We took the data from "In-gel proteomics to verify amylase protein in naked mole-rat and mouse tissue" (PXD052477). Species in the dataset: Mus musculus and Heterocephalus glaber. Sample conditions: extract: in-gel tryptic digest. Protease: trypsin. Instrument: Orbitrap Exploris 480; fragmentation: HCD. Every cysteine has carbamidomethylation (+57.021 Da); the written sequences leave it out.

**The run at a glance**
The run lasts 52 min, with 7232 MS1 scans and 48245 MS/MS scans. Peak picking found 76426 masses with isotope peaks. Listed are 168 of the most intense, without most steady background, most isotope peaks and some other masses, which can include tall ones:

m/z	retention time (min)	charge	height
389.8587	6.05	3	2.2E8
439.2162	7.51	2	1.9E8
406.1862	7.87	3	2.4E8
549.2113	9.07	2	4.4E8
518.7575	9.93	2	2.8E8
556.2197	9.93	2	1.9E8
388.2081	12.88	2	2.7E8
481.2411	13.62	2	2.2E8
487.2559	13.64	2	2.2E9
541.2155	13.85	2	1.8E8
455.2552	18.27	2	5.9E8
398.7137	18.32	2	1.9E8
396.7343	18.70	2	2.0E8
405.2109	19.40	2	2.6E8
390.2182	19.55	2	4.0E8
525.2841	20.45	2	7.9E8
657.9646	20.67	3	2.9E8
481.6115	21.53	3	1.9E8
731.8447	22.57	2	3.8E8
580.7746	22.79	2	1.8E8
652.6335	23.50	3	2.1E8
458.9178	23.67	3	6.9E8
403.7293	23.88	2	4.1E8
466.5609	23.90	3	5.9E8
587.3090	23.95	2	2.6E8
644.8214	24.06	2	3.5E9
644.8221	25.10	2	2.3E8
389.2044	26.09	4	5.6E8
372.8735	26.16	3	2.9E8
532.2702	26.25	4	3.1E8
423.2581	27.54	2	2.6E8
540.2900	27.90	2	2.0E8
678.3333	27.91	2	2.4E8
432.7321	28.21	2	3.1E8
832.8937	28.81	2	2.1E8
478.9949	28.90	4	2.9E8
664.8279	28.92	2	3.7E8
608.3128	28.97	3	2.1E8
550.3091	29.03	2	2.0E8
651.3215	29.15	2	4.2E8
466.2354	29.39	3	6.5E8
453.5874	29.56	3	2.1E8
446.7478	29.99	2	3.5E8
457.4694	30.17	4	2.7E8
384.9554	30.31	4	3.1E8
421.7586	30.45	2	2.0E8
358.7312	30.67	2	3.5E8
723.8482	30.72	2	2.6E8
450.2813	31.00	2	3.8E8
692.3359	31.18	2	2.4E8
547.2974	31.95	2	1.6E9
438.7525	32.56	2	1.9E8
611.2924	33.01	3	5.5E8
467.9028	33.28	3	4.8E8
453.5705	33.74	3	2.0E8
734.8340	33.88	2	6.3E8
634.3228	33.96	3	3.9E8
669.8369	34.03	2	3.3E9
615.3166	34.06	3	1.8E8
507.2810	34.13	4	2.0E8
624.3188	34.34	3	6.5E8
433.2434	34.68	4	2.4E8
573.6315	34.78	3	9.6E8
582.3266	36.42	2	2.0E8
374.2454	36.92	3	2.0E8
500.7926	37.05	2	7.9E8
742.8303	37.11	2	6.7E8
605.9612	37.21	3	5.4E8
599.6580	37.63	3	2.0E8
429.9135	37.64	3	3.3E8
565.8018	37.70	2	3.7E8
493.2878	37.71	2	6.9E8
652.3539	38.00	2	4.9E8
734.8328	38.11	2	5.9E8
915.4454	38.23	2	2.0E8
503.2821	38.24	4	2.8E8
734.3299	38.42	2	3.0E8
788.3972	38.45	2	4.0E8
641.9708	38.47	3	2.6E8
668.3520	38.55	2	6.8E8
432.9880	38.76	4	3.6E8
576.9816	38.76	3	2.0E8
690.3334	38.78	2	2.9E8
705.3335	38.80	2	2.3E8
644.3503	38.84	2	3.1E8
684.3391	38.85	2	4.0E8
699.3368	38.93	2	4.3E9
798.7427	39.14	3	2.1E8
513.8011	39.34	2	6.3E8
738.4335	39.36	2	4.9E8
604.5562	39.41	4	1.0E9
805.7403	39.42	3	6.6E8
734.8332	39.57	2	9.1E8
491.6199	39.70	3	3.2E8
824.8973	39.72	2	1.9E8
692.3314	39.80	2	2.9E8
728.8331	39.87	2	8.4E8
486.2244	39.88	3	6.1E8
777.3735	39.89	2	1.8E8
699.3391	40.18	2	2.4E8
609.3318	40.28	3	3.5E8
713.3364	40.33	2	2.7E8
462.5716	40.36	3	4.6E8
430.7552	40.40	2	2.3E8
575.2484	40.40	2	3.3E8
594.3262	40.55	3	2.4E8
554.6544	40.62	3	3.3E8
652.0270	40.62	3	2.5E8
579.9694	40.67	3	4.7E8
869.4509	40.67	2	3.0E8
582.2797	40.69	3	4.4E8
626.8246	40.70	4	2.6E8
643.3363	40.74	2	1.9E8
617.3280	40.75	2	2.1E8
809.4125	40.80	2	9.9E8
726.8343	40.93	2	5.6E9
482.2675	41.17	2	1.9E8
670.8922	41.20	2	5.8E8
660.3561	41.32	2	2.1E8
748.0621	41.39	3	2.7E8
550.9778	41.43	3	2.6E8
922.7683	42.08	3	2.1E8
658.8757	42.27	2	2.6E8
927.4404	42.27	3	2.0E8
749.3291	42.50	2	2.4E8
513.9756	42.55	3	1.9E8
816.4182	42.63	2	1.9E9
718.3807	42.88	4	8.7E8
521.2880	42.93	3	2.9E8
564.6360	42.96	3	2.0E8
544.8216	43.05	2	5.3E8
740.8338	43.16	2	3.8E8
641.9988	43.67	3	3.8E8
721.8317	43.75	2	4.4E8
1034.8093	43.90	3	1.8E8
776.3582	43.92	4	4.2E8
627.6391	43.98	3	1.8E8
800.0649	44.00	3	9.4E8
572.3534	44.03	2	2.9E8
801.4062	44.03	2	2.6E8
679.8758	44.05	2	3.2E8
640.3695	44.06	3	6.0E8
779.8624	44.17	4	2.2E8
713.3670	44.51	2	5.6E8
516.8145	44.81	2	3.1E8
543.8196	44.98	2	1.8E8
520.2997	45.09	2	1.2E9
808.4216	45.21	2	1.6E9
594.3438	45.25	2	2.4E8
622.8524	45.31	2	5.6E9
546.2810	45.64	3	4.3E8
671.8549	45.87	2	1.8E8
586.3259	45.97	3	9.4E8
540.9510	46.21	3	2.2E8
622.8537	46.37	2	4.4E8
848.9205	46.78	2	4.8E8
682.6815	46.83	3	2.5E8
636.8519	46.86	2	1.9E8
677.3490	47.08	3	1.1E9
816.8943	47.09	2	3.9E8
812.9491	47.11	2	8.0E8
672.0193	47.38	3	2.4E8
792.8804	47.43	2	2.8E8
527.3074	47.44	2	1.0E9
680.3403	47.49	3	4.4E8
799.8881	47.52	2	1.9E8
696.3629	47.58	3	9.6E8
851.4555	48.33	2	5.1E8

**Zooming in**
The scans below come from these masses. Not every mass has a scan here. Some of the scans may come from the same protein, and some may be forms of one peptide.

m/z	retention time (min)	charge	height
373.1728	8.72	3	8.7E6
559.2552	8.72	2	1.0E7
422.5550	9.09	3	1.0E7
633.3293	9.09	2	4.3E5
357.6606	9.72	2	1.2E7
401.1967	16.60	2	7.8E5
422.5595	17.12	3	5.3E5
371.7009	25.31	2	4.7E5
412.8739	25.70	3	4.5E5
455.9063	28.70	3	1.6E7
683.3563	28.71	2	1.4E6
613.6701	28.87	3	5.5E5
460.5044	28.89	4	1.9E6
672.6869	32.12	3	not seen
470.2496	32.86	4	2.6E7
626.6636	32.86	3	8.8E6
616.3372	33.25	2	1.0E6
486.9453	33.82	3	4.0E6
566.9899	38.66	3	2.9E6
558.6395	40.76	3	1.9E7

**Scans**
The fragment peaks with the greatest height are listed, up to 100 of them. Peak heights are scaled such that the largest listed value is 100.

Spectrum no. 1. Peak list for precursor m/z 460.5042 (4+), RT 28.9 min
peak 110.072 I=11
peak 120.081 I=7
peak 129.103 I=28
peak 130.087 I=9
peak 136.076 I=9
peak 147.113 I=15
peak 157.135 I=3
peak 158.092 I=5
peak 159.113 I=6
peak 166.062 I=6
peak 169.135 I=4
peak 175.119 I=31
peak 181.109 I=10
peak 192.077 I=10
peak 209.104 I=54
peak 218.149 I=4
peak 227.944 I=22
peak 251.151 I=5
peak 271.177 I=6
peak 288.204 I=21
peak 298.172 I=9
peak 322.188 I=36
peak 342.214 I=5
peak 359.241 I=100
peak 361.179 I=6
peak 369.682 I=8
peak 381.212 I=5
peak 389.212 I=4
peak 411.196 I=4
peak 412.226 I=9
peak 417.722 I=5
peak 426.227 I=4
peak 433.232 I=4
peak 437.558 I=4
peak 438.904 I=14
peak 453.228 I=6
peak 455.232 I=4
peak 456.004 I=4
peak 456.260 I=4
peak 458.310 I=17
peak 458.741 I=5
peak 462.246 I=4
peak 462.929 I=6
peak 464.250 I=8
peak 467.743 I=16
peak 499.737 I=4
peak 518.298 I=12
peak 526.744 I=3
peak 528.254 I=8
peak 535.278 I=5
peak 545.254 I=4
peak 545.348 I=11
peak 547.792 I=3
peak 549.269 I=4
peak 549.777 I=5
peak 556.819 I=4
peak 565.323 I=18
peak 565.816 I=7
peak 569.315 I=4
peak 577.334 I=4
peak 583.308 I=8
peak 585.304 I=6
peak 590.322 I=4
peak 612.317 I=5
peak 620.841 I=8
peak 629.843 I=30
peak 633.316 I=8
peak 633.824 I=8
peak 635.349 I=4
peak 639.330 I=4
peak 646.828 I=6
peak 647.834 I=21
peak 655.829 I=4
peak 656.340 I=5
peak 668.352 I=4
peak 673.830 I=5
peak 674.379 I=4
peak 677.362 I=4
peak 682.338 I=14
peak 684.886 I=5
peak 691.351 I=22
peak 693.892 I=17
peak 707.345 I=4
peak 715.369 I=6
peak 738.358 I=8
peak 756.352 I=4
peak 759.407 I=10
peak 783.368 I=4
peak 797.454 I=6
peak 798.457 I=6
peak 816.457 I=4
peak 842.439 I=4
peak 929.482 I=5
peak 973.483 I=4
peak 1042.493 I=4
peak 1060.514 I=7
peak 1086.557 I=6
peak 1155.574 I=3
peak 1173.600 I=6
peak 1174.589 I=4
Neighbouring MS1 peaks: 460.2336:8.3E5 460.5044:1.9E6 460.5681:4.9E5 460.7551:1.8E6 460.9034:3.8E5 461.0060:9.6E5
Best hit: AHLMKEGRLEESVALR
ID confidence: high, 99%
Lower-ranked matches: none found
Protein: Protein phosphatase 3 catalytic subunit alpha (Ppp3ca, P63328, Mus musculus)
Labelled peaks: y1 175.119 | y2 288.204 | y3 359.241 | y4 458.310 | y6 674.379 | y10^2 565.323 | y11^2 629.843 | y12^2 693.892 | y12^3 462.929 | y13^2 759.407 | b2 209.104 | b3 322.188 | b4 453.228 | b8^2 462.246 | b10^2 583.308 | b10^3 389.212 | b11^2 647.834 | b12^2 691.351 | y1-NH3 158.092 | y2-NH3 271.177 | y3-NH3 342.214 | y11-H2O^2 620.841 | y12-H2O^2 684.886 | b12-H2O^2 682.338 | a2 181.109 | parent-H2O^4 456.004 | HL internal 251.151 | EGRL internal 456.260 | imm(H) 110.072

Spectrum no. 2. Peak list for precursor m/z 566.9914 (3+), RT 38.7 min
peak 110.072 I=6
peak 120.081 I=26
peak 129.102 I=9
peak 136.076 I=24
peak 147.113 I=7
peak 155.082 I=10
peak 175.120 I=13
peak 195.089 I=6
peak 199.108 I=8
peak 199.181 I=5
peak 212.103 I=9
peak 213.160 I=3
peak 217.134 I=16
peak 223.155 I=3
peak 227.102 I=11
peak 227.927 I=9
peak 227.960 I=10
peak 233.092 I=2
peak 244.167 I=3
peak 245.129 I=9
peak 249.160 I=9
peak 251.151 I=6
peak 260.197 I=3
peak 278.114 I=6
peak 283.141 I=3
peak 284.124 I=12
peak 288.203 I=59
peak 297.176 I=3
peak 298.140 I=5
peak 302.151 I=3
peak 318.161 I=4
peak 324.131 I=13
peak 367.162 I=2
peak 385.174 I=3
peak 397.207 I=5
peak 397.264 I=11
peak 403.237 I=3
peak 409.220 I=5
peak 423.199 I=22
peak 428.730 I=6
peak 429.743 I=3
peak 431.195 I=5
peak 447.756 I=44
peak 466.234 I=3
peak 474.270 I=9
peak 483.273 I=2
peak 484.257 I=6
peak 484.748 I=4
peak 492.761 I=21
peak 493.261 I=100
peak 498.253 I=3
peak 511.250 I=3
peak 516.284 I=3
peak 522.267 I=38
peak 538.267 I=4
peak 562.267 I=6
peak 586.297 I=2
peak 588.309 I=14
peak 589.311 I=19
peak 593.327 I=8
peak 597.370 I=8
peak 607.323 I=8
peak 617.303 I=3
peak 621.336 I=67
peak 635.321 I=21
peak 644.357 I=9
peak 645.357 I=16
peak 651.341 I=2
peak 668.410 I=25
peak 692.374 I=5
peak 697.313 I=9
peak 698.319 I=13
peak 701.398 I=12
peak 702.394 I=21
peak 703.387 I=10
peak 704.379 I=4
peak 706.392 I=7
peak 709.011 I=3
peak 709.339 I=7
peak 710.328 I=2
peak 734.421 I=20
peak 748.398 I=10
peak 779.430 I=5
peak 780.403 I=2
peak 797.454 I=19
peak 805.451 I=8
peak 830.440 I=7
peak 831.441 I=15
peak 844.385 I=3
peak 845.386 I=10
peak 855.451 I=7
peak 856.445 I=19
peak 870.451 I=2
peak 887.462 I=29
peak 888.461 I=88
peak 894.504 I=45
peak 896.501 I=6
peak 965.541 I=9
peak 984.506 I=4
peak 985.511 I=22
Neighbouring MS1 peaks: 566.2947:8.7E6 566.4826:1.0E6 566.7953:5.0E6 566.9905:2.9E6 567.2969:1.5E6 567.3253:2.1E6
Best hit: GHEVVVIAPEASIHIK
ID confidence: high, 99%
Lower-ranked matches: none found
Protein: UDP-glucuronosyltransferase 1A1 (Ugt1a1, Q63886, Mus musculus)
Labelled peaks: y1 147.113 | y2 260.197 | y5 597.370 | y6 668.410 | y7 797.454 | y8 894.504 | y8^2 447.756 | y9 965.541 | y9^2 483.273 | b2 195.089 | b3 324.131 | b4 423.199 | b4^2 212.103 | b5 522.267 | b6 621.336 | b7 734.421 | b8 805.451 | b8^2 403.237 | b10^2 516.284 | y1-H2O 129.102 | y9-H2O^2 474.270 | APE internal 298.140 | PEAS internal 385.174 | ASIH internal 409.220 | PEASI internal 498.253 | imm(H) 110.072

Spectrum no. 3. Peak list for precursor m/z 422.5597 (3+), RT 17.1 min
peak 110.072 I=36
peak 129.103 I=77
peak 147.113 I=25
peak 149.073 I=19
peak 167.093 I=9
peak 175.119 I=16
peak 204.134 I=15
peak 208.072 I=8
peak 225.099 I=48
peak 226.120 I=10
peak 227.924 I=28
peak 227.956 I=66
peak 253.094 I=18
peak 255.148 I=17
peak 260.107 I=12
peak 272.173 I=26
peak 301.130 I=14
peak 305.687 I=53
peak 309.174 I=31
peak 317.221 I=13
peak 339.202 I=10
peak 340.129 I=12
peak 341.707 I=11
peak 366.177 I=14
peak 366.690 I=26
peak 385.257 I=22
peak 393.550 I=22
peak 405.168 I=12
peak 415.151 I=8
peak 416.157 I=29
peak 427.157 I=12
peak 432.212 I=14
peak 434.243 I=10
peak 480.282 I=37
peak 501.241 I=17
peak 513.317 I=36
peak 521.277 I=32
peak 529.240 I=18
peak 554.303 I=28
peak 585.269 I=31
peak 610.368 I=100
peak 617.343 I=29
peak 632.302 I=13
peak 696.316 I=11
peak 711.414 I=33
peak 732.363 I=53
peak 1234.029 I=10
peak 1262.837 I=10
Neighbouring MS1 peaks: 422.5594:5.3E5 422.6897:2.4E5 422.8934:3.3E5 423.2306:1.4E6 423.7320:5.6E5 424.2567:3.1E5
Best hit: SHDSKTPQLPR
ID confidence: high, 99%
Lower-ranked matches: none found
Protein: Myelin expression factor 2 (Myef2, A0AAX6R121, Heterocephalus glaber)
Labelled peaks: y1 175.119 | y2 272.173 | y3 385.257 | y4 513.317 | y5 610.368 | y5^2 305.687 | y6 711.414 | y10^3 393.550 | b2 225.099 | b3 340.129 | b4 427.157 | y2-NH3 255.148 | PQL internal 339.202 | DSKT internal 432.212 | imm(H) 110.072

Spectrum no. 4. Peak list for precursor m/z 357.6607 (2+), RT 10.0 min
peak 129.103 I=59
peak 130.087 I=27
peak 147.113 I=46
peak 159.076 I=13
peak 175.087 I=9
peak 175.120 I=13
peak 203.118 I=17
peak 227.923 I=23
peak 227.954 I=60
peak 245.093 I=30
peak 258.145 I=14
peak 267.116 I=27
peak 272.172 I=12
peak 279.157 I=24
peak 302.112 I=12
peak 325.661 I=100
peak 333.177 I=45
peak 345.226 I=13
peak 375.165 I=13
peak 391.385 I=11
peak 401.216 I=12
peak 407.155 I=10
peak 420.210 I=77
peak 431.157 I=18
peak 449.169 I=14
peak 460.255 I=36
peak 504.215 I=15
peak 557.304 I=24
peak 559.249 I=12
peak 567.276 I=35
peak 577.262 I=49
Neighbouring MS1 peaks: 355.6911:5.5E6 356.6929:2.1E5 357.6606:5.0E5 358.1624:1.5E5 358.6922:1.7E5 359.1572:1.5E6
Best hit: not identified

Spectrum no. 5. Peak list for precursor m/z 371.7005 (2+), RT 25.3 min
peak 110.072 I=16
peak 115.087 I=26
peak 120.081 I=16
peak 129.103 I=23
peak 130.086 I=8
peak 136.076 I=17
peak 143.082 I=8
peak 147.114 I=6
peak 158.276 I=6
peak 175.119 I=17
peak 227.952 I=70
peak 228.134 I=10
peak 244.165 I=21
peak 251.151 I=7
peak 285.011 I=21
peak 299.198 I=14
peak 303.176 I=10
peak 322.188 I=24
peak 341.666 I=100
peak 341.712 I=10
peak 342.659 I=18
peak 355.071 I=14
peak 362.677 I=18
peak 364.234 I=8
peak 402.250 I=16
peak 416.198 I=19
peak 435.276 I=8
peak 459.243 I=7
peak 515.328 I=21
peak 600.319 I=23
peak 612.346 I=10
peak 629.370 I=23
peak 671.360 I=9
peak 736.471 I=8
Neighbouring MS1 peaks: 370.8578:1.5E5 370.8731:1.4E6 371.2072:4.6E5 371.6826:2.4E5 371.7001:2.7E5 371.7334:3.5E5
Best hit: no peptide assigned

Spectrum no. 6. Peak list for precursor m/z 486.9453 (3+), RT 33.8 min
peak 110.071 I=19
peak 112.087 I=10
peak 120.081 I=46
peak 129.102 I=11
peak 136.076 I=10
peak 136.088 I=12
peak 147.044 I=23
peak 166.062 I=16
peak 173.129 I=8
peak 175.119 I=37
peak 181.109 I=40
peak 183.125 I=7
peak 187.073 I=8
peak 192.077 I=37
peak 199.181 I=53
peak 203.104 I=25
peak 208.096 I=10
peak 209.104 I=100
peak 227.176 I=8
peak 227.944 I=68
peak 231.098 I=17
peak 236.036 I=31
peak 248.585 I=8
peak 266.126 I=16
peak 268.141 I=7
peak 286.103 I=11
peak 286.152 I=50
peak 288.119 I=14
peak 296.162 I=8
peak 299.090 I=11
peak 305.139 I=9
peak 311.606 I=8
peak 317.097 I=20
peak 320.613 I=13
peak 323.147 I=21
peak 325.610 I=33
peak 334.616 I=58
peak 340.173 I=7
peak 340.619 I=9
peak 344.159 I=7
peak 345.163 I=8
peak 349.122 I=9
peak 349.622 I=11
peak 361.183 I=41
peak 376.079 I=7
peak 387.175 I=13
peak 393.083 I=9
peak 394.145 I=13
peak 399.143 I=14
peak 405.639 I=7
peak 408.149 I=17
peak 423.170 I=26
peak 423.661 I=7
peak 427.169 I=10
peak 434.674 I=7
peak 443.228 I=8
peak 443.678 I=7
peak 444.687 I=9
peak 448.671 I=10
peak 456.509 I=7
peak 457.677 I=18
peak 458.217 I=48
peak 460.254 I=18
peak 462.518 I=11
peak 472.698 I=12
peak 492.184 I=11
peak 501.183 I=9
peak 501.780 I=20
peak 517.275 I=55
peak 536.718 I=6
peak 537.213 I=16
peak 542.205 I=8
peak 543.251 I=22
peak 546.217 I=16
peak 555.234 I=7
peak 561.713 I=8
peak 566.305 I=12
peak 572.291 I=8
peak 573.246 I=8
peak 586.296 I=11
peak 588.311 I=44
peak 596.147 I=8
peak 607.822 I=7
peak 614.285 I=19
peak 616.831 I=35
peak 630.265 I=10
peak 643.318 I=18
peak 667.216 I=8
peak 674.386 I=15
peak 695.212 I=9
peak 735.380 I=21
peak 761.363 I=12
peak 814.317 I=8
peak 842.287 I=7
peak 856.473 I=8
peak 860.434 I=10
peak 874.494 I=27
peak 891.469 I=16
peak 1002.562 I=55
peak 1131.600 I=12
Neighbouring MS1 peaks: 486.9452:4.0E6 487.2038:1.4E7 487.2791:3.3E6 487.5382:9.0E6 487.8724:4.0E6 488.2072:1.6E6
Best hit: IITEGASILRQ[Deamidated]EK
ID confidence: low, 45%
Lower-ranked matches: none found
Protein: Protein phosphatase 3 catalytic subunit alpha (Ppp3ca, P63328, Mus musculus), if the peptide is right
Labelled peaks: y3^2 203.104 | y5 674.386 | y7 874.494 | y9 1002.562 | y9^2 501.780 | y10 1131.600 | y10^2 566.305 | y11^2 616.831 | b2 227.176 | y1-H2O 129.102 | y11-H2O^2 607.822 | a2 199.181 | imm(R-NH3) 112.087

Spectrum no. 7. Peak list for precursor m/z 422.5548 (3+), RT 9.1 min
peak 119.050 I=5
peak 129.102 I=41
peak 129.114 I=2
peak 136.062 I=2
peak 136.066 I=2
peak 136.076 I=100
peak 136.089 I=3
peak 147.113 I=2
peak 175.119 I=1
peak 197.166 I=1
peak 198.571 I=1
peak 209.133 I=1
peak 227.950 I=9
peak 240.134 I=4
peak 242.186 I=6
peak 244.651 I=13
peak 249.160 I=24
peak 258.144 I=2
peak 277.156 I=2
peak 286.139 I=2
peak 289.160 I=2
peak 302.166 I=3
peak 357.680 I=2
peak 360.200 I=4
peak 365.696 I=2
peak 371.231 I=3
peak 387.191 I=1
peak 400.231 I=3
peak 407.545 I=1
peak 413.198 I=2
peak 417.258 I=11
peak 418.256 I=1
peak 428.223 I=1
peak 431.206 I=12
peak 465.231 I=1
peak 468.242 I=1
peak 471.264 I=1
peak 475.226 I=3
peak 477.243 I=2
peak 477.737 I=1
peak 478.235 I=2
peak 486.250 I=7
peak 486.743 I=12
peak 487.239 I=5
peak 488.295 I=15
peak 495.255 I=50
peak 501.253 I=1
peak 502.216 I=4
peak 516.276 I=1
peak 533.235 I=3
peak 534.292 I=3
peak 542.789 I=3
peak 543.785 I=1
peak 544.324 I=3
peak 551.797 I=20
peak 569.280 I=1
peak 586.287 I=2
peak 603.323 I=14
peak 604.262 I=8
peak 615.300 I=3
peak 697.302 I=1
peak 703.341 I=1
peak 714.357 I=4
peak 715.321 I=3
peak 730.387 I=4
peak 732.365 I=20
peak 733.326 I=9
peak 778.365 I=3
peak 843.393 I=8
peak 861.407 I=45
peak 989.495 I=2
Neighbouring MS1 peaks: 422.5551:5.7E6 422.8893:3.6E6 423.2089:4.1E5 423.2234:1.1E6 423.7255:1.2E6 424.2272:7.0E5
Best hit: YLKEEDANRK
ID confidence: high, 99%
Lower-ranked matches: none found
Protein: Cell adhesion molecule 2 (Cadm2, Q8BLQ9, Mus musculus)
Labelled peaks: y1 147.113 | y3 417.258 | y3^2 209.133 | y4 488.295 | y4^2 244.651 | y5 603.323 | y5^2 302.166 | y6 732.365 | y7 861.407 | y7^2 431.206 | y8 989.495 | y8^2 495.255 | y9^2 551.797 | b2 277.156 | b4 534.292 | b6 778.365 | y1-H2O 129.102 | y3-NH3 400.231 | y4-NH3 471.264 | y6-H2O 714.357 | y6-H2O^2 357.680 | y7-H2O 843.393 | y8-H2O^2 486.250 | y8-NH3^2 486.743 | y9-H2O^2 542.789 | b4-H2O 516.276 | a2 249.160 | KE-H2O internal 240.134 | LK internal 242.186 | KE internal 258.144 | LKE internal 371.231 | KEE internal 387.191 | KEED internal 502.216 | imm(R) 129.114 | imm(Y) 136.076

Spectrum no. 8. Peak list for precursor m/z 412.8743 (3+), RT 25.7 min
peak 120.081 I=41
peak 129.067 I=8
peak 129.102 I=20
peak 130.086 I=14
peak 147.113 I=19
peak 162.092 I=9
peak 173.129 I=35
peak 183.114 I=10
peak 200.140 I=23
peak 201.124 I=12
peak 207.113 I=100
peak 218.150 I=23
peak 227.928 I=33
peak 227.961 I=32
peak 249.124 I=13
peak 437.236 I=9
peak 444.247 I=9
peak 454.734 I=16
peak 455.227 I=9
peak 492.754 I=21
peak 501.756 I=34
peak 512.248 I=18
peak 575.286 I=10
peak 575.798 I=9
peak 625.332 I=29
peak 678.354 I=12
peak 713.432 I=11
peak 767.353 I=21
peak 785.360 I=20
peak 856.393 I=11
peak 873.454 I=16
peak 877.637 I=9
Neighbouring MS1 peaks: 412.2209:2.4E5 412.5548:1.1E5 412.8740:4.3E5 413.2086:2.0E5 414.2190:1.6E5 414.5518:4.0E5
Best hit: SFECLRPEAK
ID confidence: high, 99%
Lower-ranked matches: none found
Protein: Complement factor I (CFI, A0A0P6JB64, Heterocephalus glaber)
Labelled peaks: y1 147.113 | y2 218.150 | y4 444.247 | y6 713.432 | y7 873.454 | y7^2 437.236 | y8^2 501.756 | y9^2 575.286 | y1-H2O 129.102 | y1-NH3 130.086 | y2-H2O 200.140 | y2-NH3 201.124 | y8-H2O^2 492.754 | a2 207.113 | imm(F) 120.081

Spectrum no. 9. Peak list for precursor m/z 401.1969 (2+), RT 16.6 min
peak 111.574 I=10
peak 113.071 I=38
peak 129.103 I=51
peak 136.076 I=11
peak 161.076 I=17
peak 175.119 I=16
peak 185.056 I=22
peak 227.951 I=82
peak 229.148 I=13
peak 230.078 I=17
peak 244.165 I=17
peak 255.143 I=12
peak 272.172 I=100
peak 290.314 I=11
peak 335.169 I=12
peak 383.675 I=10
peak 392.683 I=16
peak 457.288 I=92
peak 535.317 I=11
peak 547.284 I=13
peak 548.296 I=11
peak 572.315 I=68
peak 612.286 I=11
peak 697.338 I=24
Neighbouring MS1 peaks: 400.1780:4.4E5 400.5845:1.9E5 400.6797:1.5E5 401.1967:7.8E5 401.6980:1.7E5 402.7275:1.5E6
Best hit: DNDGKPR
ID confidence: fairly high, 95%
Lower-ranked matches: none found
Protein: Protein phosphatase 3 catalytic subunit alpha (Ppp3ca, P63328, Mus musculus)
Labelled peaks: y1 175.119 | y2 272.172 | y4 457.288 | y4^2 229.148 | y5 572.315 | b2 230.078 | y2-NH3 255.143 | y6-NH3^2 335.169 | parent-NH3^2 392.683

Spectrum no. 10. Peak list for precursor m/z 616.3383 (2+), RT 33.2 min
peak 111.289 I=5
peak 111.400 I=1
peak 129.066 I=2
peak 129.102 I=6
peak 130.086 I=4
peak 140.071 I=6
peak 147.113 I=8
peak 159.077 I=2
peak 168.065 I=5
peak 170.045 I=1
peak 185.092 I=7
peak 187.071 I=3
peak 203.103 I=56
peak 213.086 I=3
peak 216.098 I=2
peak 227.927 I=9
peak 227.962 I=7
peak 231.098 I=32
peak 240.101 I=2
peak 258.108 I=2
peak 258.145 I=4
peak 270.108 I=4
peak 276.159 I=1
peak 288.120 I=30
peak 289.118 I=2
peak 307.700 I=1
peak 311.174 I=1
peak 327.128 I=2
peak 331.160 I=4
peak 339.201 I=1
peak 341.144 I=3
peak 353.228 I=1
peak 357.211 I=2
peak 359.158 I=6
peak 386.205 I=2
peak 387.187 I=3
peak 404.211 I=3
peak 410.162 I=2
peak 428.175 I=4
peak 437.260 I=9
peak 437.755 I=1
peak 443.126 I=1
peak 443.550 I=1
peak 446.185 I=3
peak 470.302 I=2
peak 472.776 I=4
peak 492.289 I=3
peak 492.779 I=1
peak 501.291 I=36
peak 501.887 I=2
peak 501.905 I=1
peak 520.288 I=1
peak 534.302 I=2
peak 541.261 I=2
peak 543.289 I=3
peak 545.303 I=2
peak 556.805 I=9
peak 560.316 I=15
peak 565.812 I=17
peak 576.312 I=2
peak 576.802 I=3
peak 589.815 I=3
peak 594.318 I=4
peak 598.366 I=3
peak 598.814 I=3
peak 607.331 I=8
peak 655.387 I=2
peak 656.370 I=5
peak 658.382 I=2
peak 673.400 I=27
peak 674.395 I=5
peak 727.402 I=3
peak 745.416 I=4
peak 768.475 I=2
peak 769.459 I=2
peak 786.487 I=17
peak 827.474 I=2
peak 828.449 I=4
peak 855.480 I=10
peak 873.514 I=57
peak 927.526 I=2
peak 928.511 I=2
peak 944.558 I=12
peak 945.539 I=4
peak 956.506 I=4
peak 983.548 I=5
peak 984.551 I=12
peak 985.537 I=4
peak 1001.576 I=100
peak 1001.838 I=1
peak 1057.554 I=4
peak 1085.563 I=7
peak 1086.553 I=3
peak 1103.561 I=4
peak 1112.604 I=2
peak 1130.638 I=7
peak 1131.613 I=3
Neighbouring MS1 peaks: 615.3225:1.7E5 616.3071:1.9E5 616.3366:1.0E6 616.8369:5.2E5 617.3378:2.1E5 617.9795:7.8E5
Best hit: TEGASILRQEK
ID confidence: high, 99%
Lower-ranked matches: none found
Protein: Protein phosphatase 3 catalytic subunit alpha (Ppp3ca, P63328, Mus musculus)
Labelled peaks: y1 147.113 | y2 276.159 | y3 404.211 | y4 560.316 | y5 673.400 | y6 786.487 | y7 873.514 | y7^2 437.260 | y8 944.558 | y8^2 472.776 | y9 1001.576 | y9^2 501.291 | y10 1130.638 | y10^2 565.812 | b2 231.098 | b3 288.120 | b4 359.158 | b5 446.185 | b8 828.449 | b9 956.506 | b10 1085.563 | b10^2 543.289 | y1-H2O 129.102 | y1-NH3 130.086 | y2-H2O 258.145 | y3-H2O 386.205 | y3-NH3 387.187 | y5-H2O 655.387 | y5-NH3 656.370 | y6-H2O 768.475 | y6-NH3 769.459 | y8-NH3 927.526 | y9-H2O 983.548 | y9-NH3 984.551 | y9-H2O^2 492.289 | y9-NH3^2 492.779 | y10-H2O 1112.604 | y10-H2O^2 556.805 | b2-H2O 213.086 | b3-H2O 270.108 | b4-H2O 341.144 | b5-H2O 428.175 | b6-H2O 541.261 | a2 203.103 | a4 331.160 | parent-H2O^2 607.331 | GA internal 129.066 | AS internal 159.077 | EG internal 187.071 | GAS internal 216.098 | QE-H2O internal 240.101 | QE internal 258.108

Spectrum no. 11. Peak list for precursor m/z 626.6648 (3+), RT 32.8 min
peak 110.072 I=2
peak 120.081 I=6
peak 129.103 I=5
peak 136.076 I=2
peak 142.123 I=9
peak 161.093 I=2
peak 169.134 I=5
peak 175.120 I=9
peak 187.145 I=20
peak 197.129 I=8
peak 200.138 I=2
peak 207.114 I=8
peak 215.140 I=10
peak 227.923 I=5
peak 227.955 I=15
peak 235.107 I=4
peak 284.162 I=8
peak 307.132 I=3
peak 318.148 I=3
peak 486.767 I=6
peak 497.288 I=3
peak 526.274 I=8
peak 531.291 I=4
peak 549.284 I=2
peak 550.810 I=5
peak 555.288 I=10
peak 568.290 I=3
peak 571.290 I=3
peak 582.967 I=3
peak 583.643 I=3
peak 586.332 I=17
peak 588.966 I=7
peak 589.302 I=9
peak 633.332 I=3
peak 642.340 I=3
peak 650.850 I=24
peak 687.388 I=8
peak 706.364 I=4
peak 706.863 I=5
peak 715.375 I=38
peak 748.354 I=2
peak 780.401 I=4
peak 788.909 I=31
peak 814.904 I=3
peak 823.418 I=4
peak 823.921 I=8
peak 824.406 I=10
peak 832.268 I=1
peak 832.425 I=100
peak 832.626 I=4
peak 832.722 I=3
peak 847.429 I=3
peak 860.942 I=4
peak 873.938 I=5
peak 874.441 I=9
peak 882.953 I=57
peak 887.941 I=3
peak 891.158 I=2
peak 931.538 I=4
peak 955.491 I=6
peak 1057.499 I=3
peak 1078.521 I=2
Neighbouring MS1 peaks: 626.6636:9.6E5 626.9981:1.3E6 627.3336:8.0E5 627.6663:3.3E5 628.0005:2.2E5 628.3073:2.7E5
Best hit: ITSFEEAKGLDRINER
ID confidence: high, 99%
Lower-ranked matches: none found
Protein: Protein phosphatase 3 catalytic subunit alpha (Ppp3ca, P63328, Mus musculus)
Labelled peaks: y1 175.120 | y4 531.291 | y5 687.388 | y8^2 486.767 | y9^2 550.810 | y10^2 586.332 | y11^2 650.850 | y12^2 715.375 | y13^2 788.909 | y13^3 526.274 | y14^2 832.425 | y14^3 555.288 | y15^2 882.953 | y15^3 588.966 | b2 215.140 | y8-NH3 955.491 | y11-NH3^2 642.340 | y12-H2O^2 706.364 | y12-NH3^2 706.863 | y13-NH3^2 780.401 | y14-H2O^2 823.418 | y14-NH3^2 823.921 | y15-H2O^2 873.938 | y15-NH3^2 874.441 | b2-H2O 197.129 | b3-H2O 284.162 | a2 187.145 | AK internal 200.138 | SF-CO internal 207.114 | SF internal 235.107 | imm(F) 120.081 | y15^3+i 589.302

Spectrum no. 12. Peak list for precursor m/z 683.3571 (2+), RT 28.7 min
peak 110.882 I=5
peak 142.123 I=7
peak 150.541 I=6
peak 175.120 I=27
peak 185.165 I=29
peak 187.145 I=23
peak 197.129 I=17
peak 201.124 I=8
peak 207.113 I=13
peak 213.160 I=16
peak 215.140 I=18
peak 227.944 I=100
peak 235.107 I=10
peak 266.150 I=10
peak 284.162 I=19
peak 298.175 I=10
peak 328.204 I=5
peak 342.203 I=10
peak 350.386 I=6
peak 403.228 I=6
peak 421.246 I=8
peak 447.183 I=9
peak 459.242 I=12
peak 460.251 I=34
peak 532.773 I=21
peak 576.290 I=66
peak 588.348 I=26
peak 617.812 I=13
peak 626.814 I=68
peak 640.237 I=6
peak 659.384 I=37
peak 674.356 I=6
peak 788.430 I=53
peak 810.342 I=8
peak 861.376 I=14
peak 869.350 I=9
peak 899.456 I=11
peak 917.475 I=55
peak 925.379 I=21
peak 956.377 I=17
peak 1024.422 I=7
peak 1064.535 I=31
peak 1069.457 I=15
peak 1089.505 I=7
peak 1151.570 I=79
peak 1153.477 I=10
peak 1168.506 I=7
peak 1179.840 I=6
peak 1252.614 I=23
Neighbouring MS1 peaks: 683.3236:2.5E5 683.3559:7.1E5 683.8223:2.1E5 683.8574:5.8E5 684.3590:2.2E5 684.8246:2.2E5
Compared with scan 11, this peptide measures about 512.27 Da lighter. The peaks in common include scan 11's b2 and y1. Shifted by that mass, divided by the ion's charge: that scan's y12^2 to 459.242 (y8^2 here), y13^2 to 532.773 (y9^2 here), y14^2 to 576.290 (y10^2 here), y15^2 to 626.814 (y11^2 here).
Best hit: ITSFEEAKGLDR
ID confidence: high, 99%
Lower-ranked matches: none found
Protein: Protein phosphatase 3 catalytic subunit alpha (Ppp3ca, P63328, Mus musculus)
Labelled peaks: y1 175.120 | y3 403.228 | y4 460.251 | y5 588.348 | y6 659.384 | y7 788.430 | y8 917.475 | y8^2 459.242 | y9 1064.535 | y9^2 532.773 | y10 1151.570 | y10^2 576.290 | y11 1252.614 | y11^2 626.814 | b2 215.140 | y8-H2O 899.456 | y11-H2O^2 617.812 | b2-H2O 197.129 | b3-H2O 284.162 | a2 187.145 | parent-H2O^2 674.356 | SF-CO internal 207.113 | SF internal 235.107

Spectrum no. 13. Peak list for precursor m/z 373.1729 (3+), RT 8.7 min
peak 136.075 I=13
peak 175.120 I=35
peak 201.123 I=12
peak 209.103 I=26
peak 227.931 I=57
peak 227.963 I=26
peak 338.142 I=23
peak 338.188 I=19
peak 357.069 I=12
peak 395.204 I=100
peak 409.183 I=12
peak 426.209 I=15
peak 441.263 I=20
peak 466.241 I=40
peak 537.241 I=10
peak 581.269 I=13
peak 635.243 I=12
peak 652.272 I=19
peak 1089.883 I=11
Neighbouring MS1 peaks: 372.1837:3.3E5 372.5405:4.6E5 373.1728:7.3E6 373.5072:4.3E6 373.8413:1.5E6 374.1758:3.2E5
Best hit: AHEAQDAGYR
ID confidence: high, 99%
Lower-ranked matches: none found
Protein: Protein phosphatase 3 catalytic subunit alpha (Ppp3ca, P63328, Mus musculus) (or a close relative)
Labelled peaks: y1 175.120 | y2 338.188 | y3 395.204 | y4 466.241 | y5 581.269 | b2 209.103 | b3 338.142 | b4 409.183 | b5 537.241 | b6 652.272 | b6-NH3 635.243 | imm(Y) 136.075

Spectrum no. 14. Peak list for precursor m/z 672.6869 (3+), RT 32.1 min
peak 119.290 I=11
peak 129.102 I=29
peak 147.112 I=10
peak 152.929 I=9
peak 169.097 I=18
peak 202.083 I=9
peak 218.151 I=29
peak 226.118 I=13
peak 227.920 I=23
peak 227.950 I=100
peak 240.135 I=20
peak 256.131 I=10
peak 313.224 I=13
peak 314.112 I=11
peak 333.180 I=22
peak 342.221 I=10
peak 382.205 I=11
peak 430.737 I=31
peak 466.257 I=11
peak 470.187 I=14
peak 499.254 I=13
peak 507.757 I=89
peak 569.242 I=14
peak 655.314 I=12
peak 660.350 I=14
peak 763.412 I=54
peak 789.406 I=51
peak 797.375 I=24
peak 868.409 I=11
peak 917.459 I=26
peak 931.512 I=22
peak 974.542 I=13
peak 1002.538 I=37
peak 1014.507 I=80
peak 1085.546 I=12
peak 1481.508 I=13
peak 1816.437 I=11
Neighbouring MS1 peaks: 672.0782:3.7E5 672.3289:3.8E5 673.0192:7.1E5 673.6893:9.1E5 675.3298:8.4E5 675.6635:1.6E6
Best hit: KHELPSAPAAPQEDLVDAK
ID confidence: high, 99%
Lower-ranked matches: none found
Protein: Complement factor I (CFI, A0A0P6JB64, Heterocephalus glaber)
Labelled peaks: y1 147.112 | y2 218.151 | y3 333.180 | y6 660.350 | y7 789.406 | y8 917.459 | y9 1014.507 | y9^2 507.757 | y10 1085.546 | b7 763.412 | b7^2 382.205 | b8^2 430.737 | b9 931.512 | b9^2 466.257 | b10 1002.538 | y1-H2O 129.102 | y9-NH3^2 499.254 | a10 974.542 | AP internal 169.097 | PQ internal 226.118 | APA internal 240.135 | PSA internal 256.131 | PQED internal 470.187

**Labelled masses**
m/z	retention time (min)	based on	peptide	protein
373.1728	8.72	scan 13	AHEAQDAGYR	Ppp3ca (or a close relative)
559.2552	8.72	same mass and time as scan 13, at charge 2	AHEAQDAGYR	Ppp3ca (or a close relative)
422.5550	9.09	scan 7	YLKEEDANRK	Cadm2
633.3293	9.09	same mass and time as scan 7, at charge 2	YLKEEDANRK	Cadm2
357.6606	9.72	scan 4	unlabelled	-
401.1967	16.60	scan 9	DNDGKPR	Ppp3ca
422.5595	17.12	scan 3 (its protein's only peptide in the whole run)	SHDSKTPQLPR	Myef2 (rests on one peptide)
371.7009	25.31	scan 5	unlabelled	-
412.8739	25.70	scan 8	SFECLRPEAK	CFI
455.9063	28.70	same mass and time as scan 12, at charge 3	ITSFEEAKGLDR	Ppp3ca
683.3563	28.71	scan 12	ITSFEEAKGLDR	Ppp3ca
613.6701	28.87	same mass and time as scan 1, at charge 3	AHLMKEGRLEESVALR	Ppp3ca
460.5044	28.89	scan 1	AHLMKEGRLEESVALR	Ppp3ca
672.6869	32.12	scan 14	KHELPSAPAAPQEDLVDAK	CFI
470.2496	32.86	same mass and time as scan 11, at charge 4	ITSFEEAKGLDRINER	Ppp3ca
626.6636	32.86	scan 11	ITSFEEAKGLDRINER	Ppp3ca
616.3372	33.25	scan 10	TEGASILRQEK	Ppp3ca
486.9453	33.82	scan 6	IITEGASILRQ[Deamidated]EK (only a guess)	Ppp3ca, if the peptide is right
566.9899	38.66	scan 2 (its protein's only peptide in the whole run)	GHEVVVIAPEASIHIK	Ugt1a1 (rests on one peptide)
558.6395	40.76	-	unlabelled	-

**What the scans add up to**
- Scans 1, 9, 10, 11, 12 and 13: 6 peptides of Protein phosphatase 3 catalytic subunit alpha (Ppp3ca, P63328, Mus musculus). These scans cover residues 36-42, 48-63, 66-76, 280-289 and 467-482 of its 521 residues. 1 of the peptides could also come from a close relative. Scan 6 may belong here too.
- Scans 8 and 14: 2 peptides of Complement factor I (CFI, A0A0P6JB64, Heterocephalus glaber). These scans cover residues 33-51 and 109-118 of its 627 residues.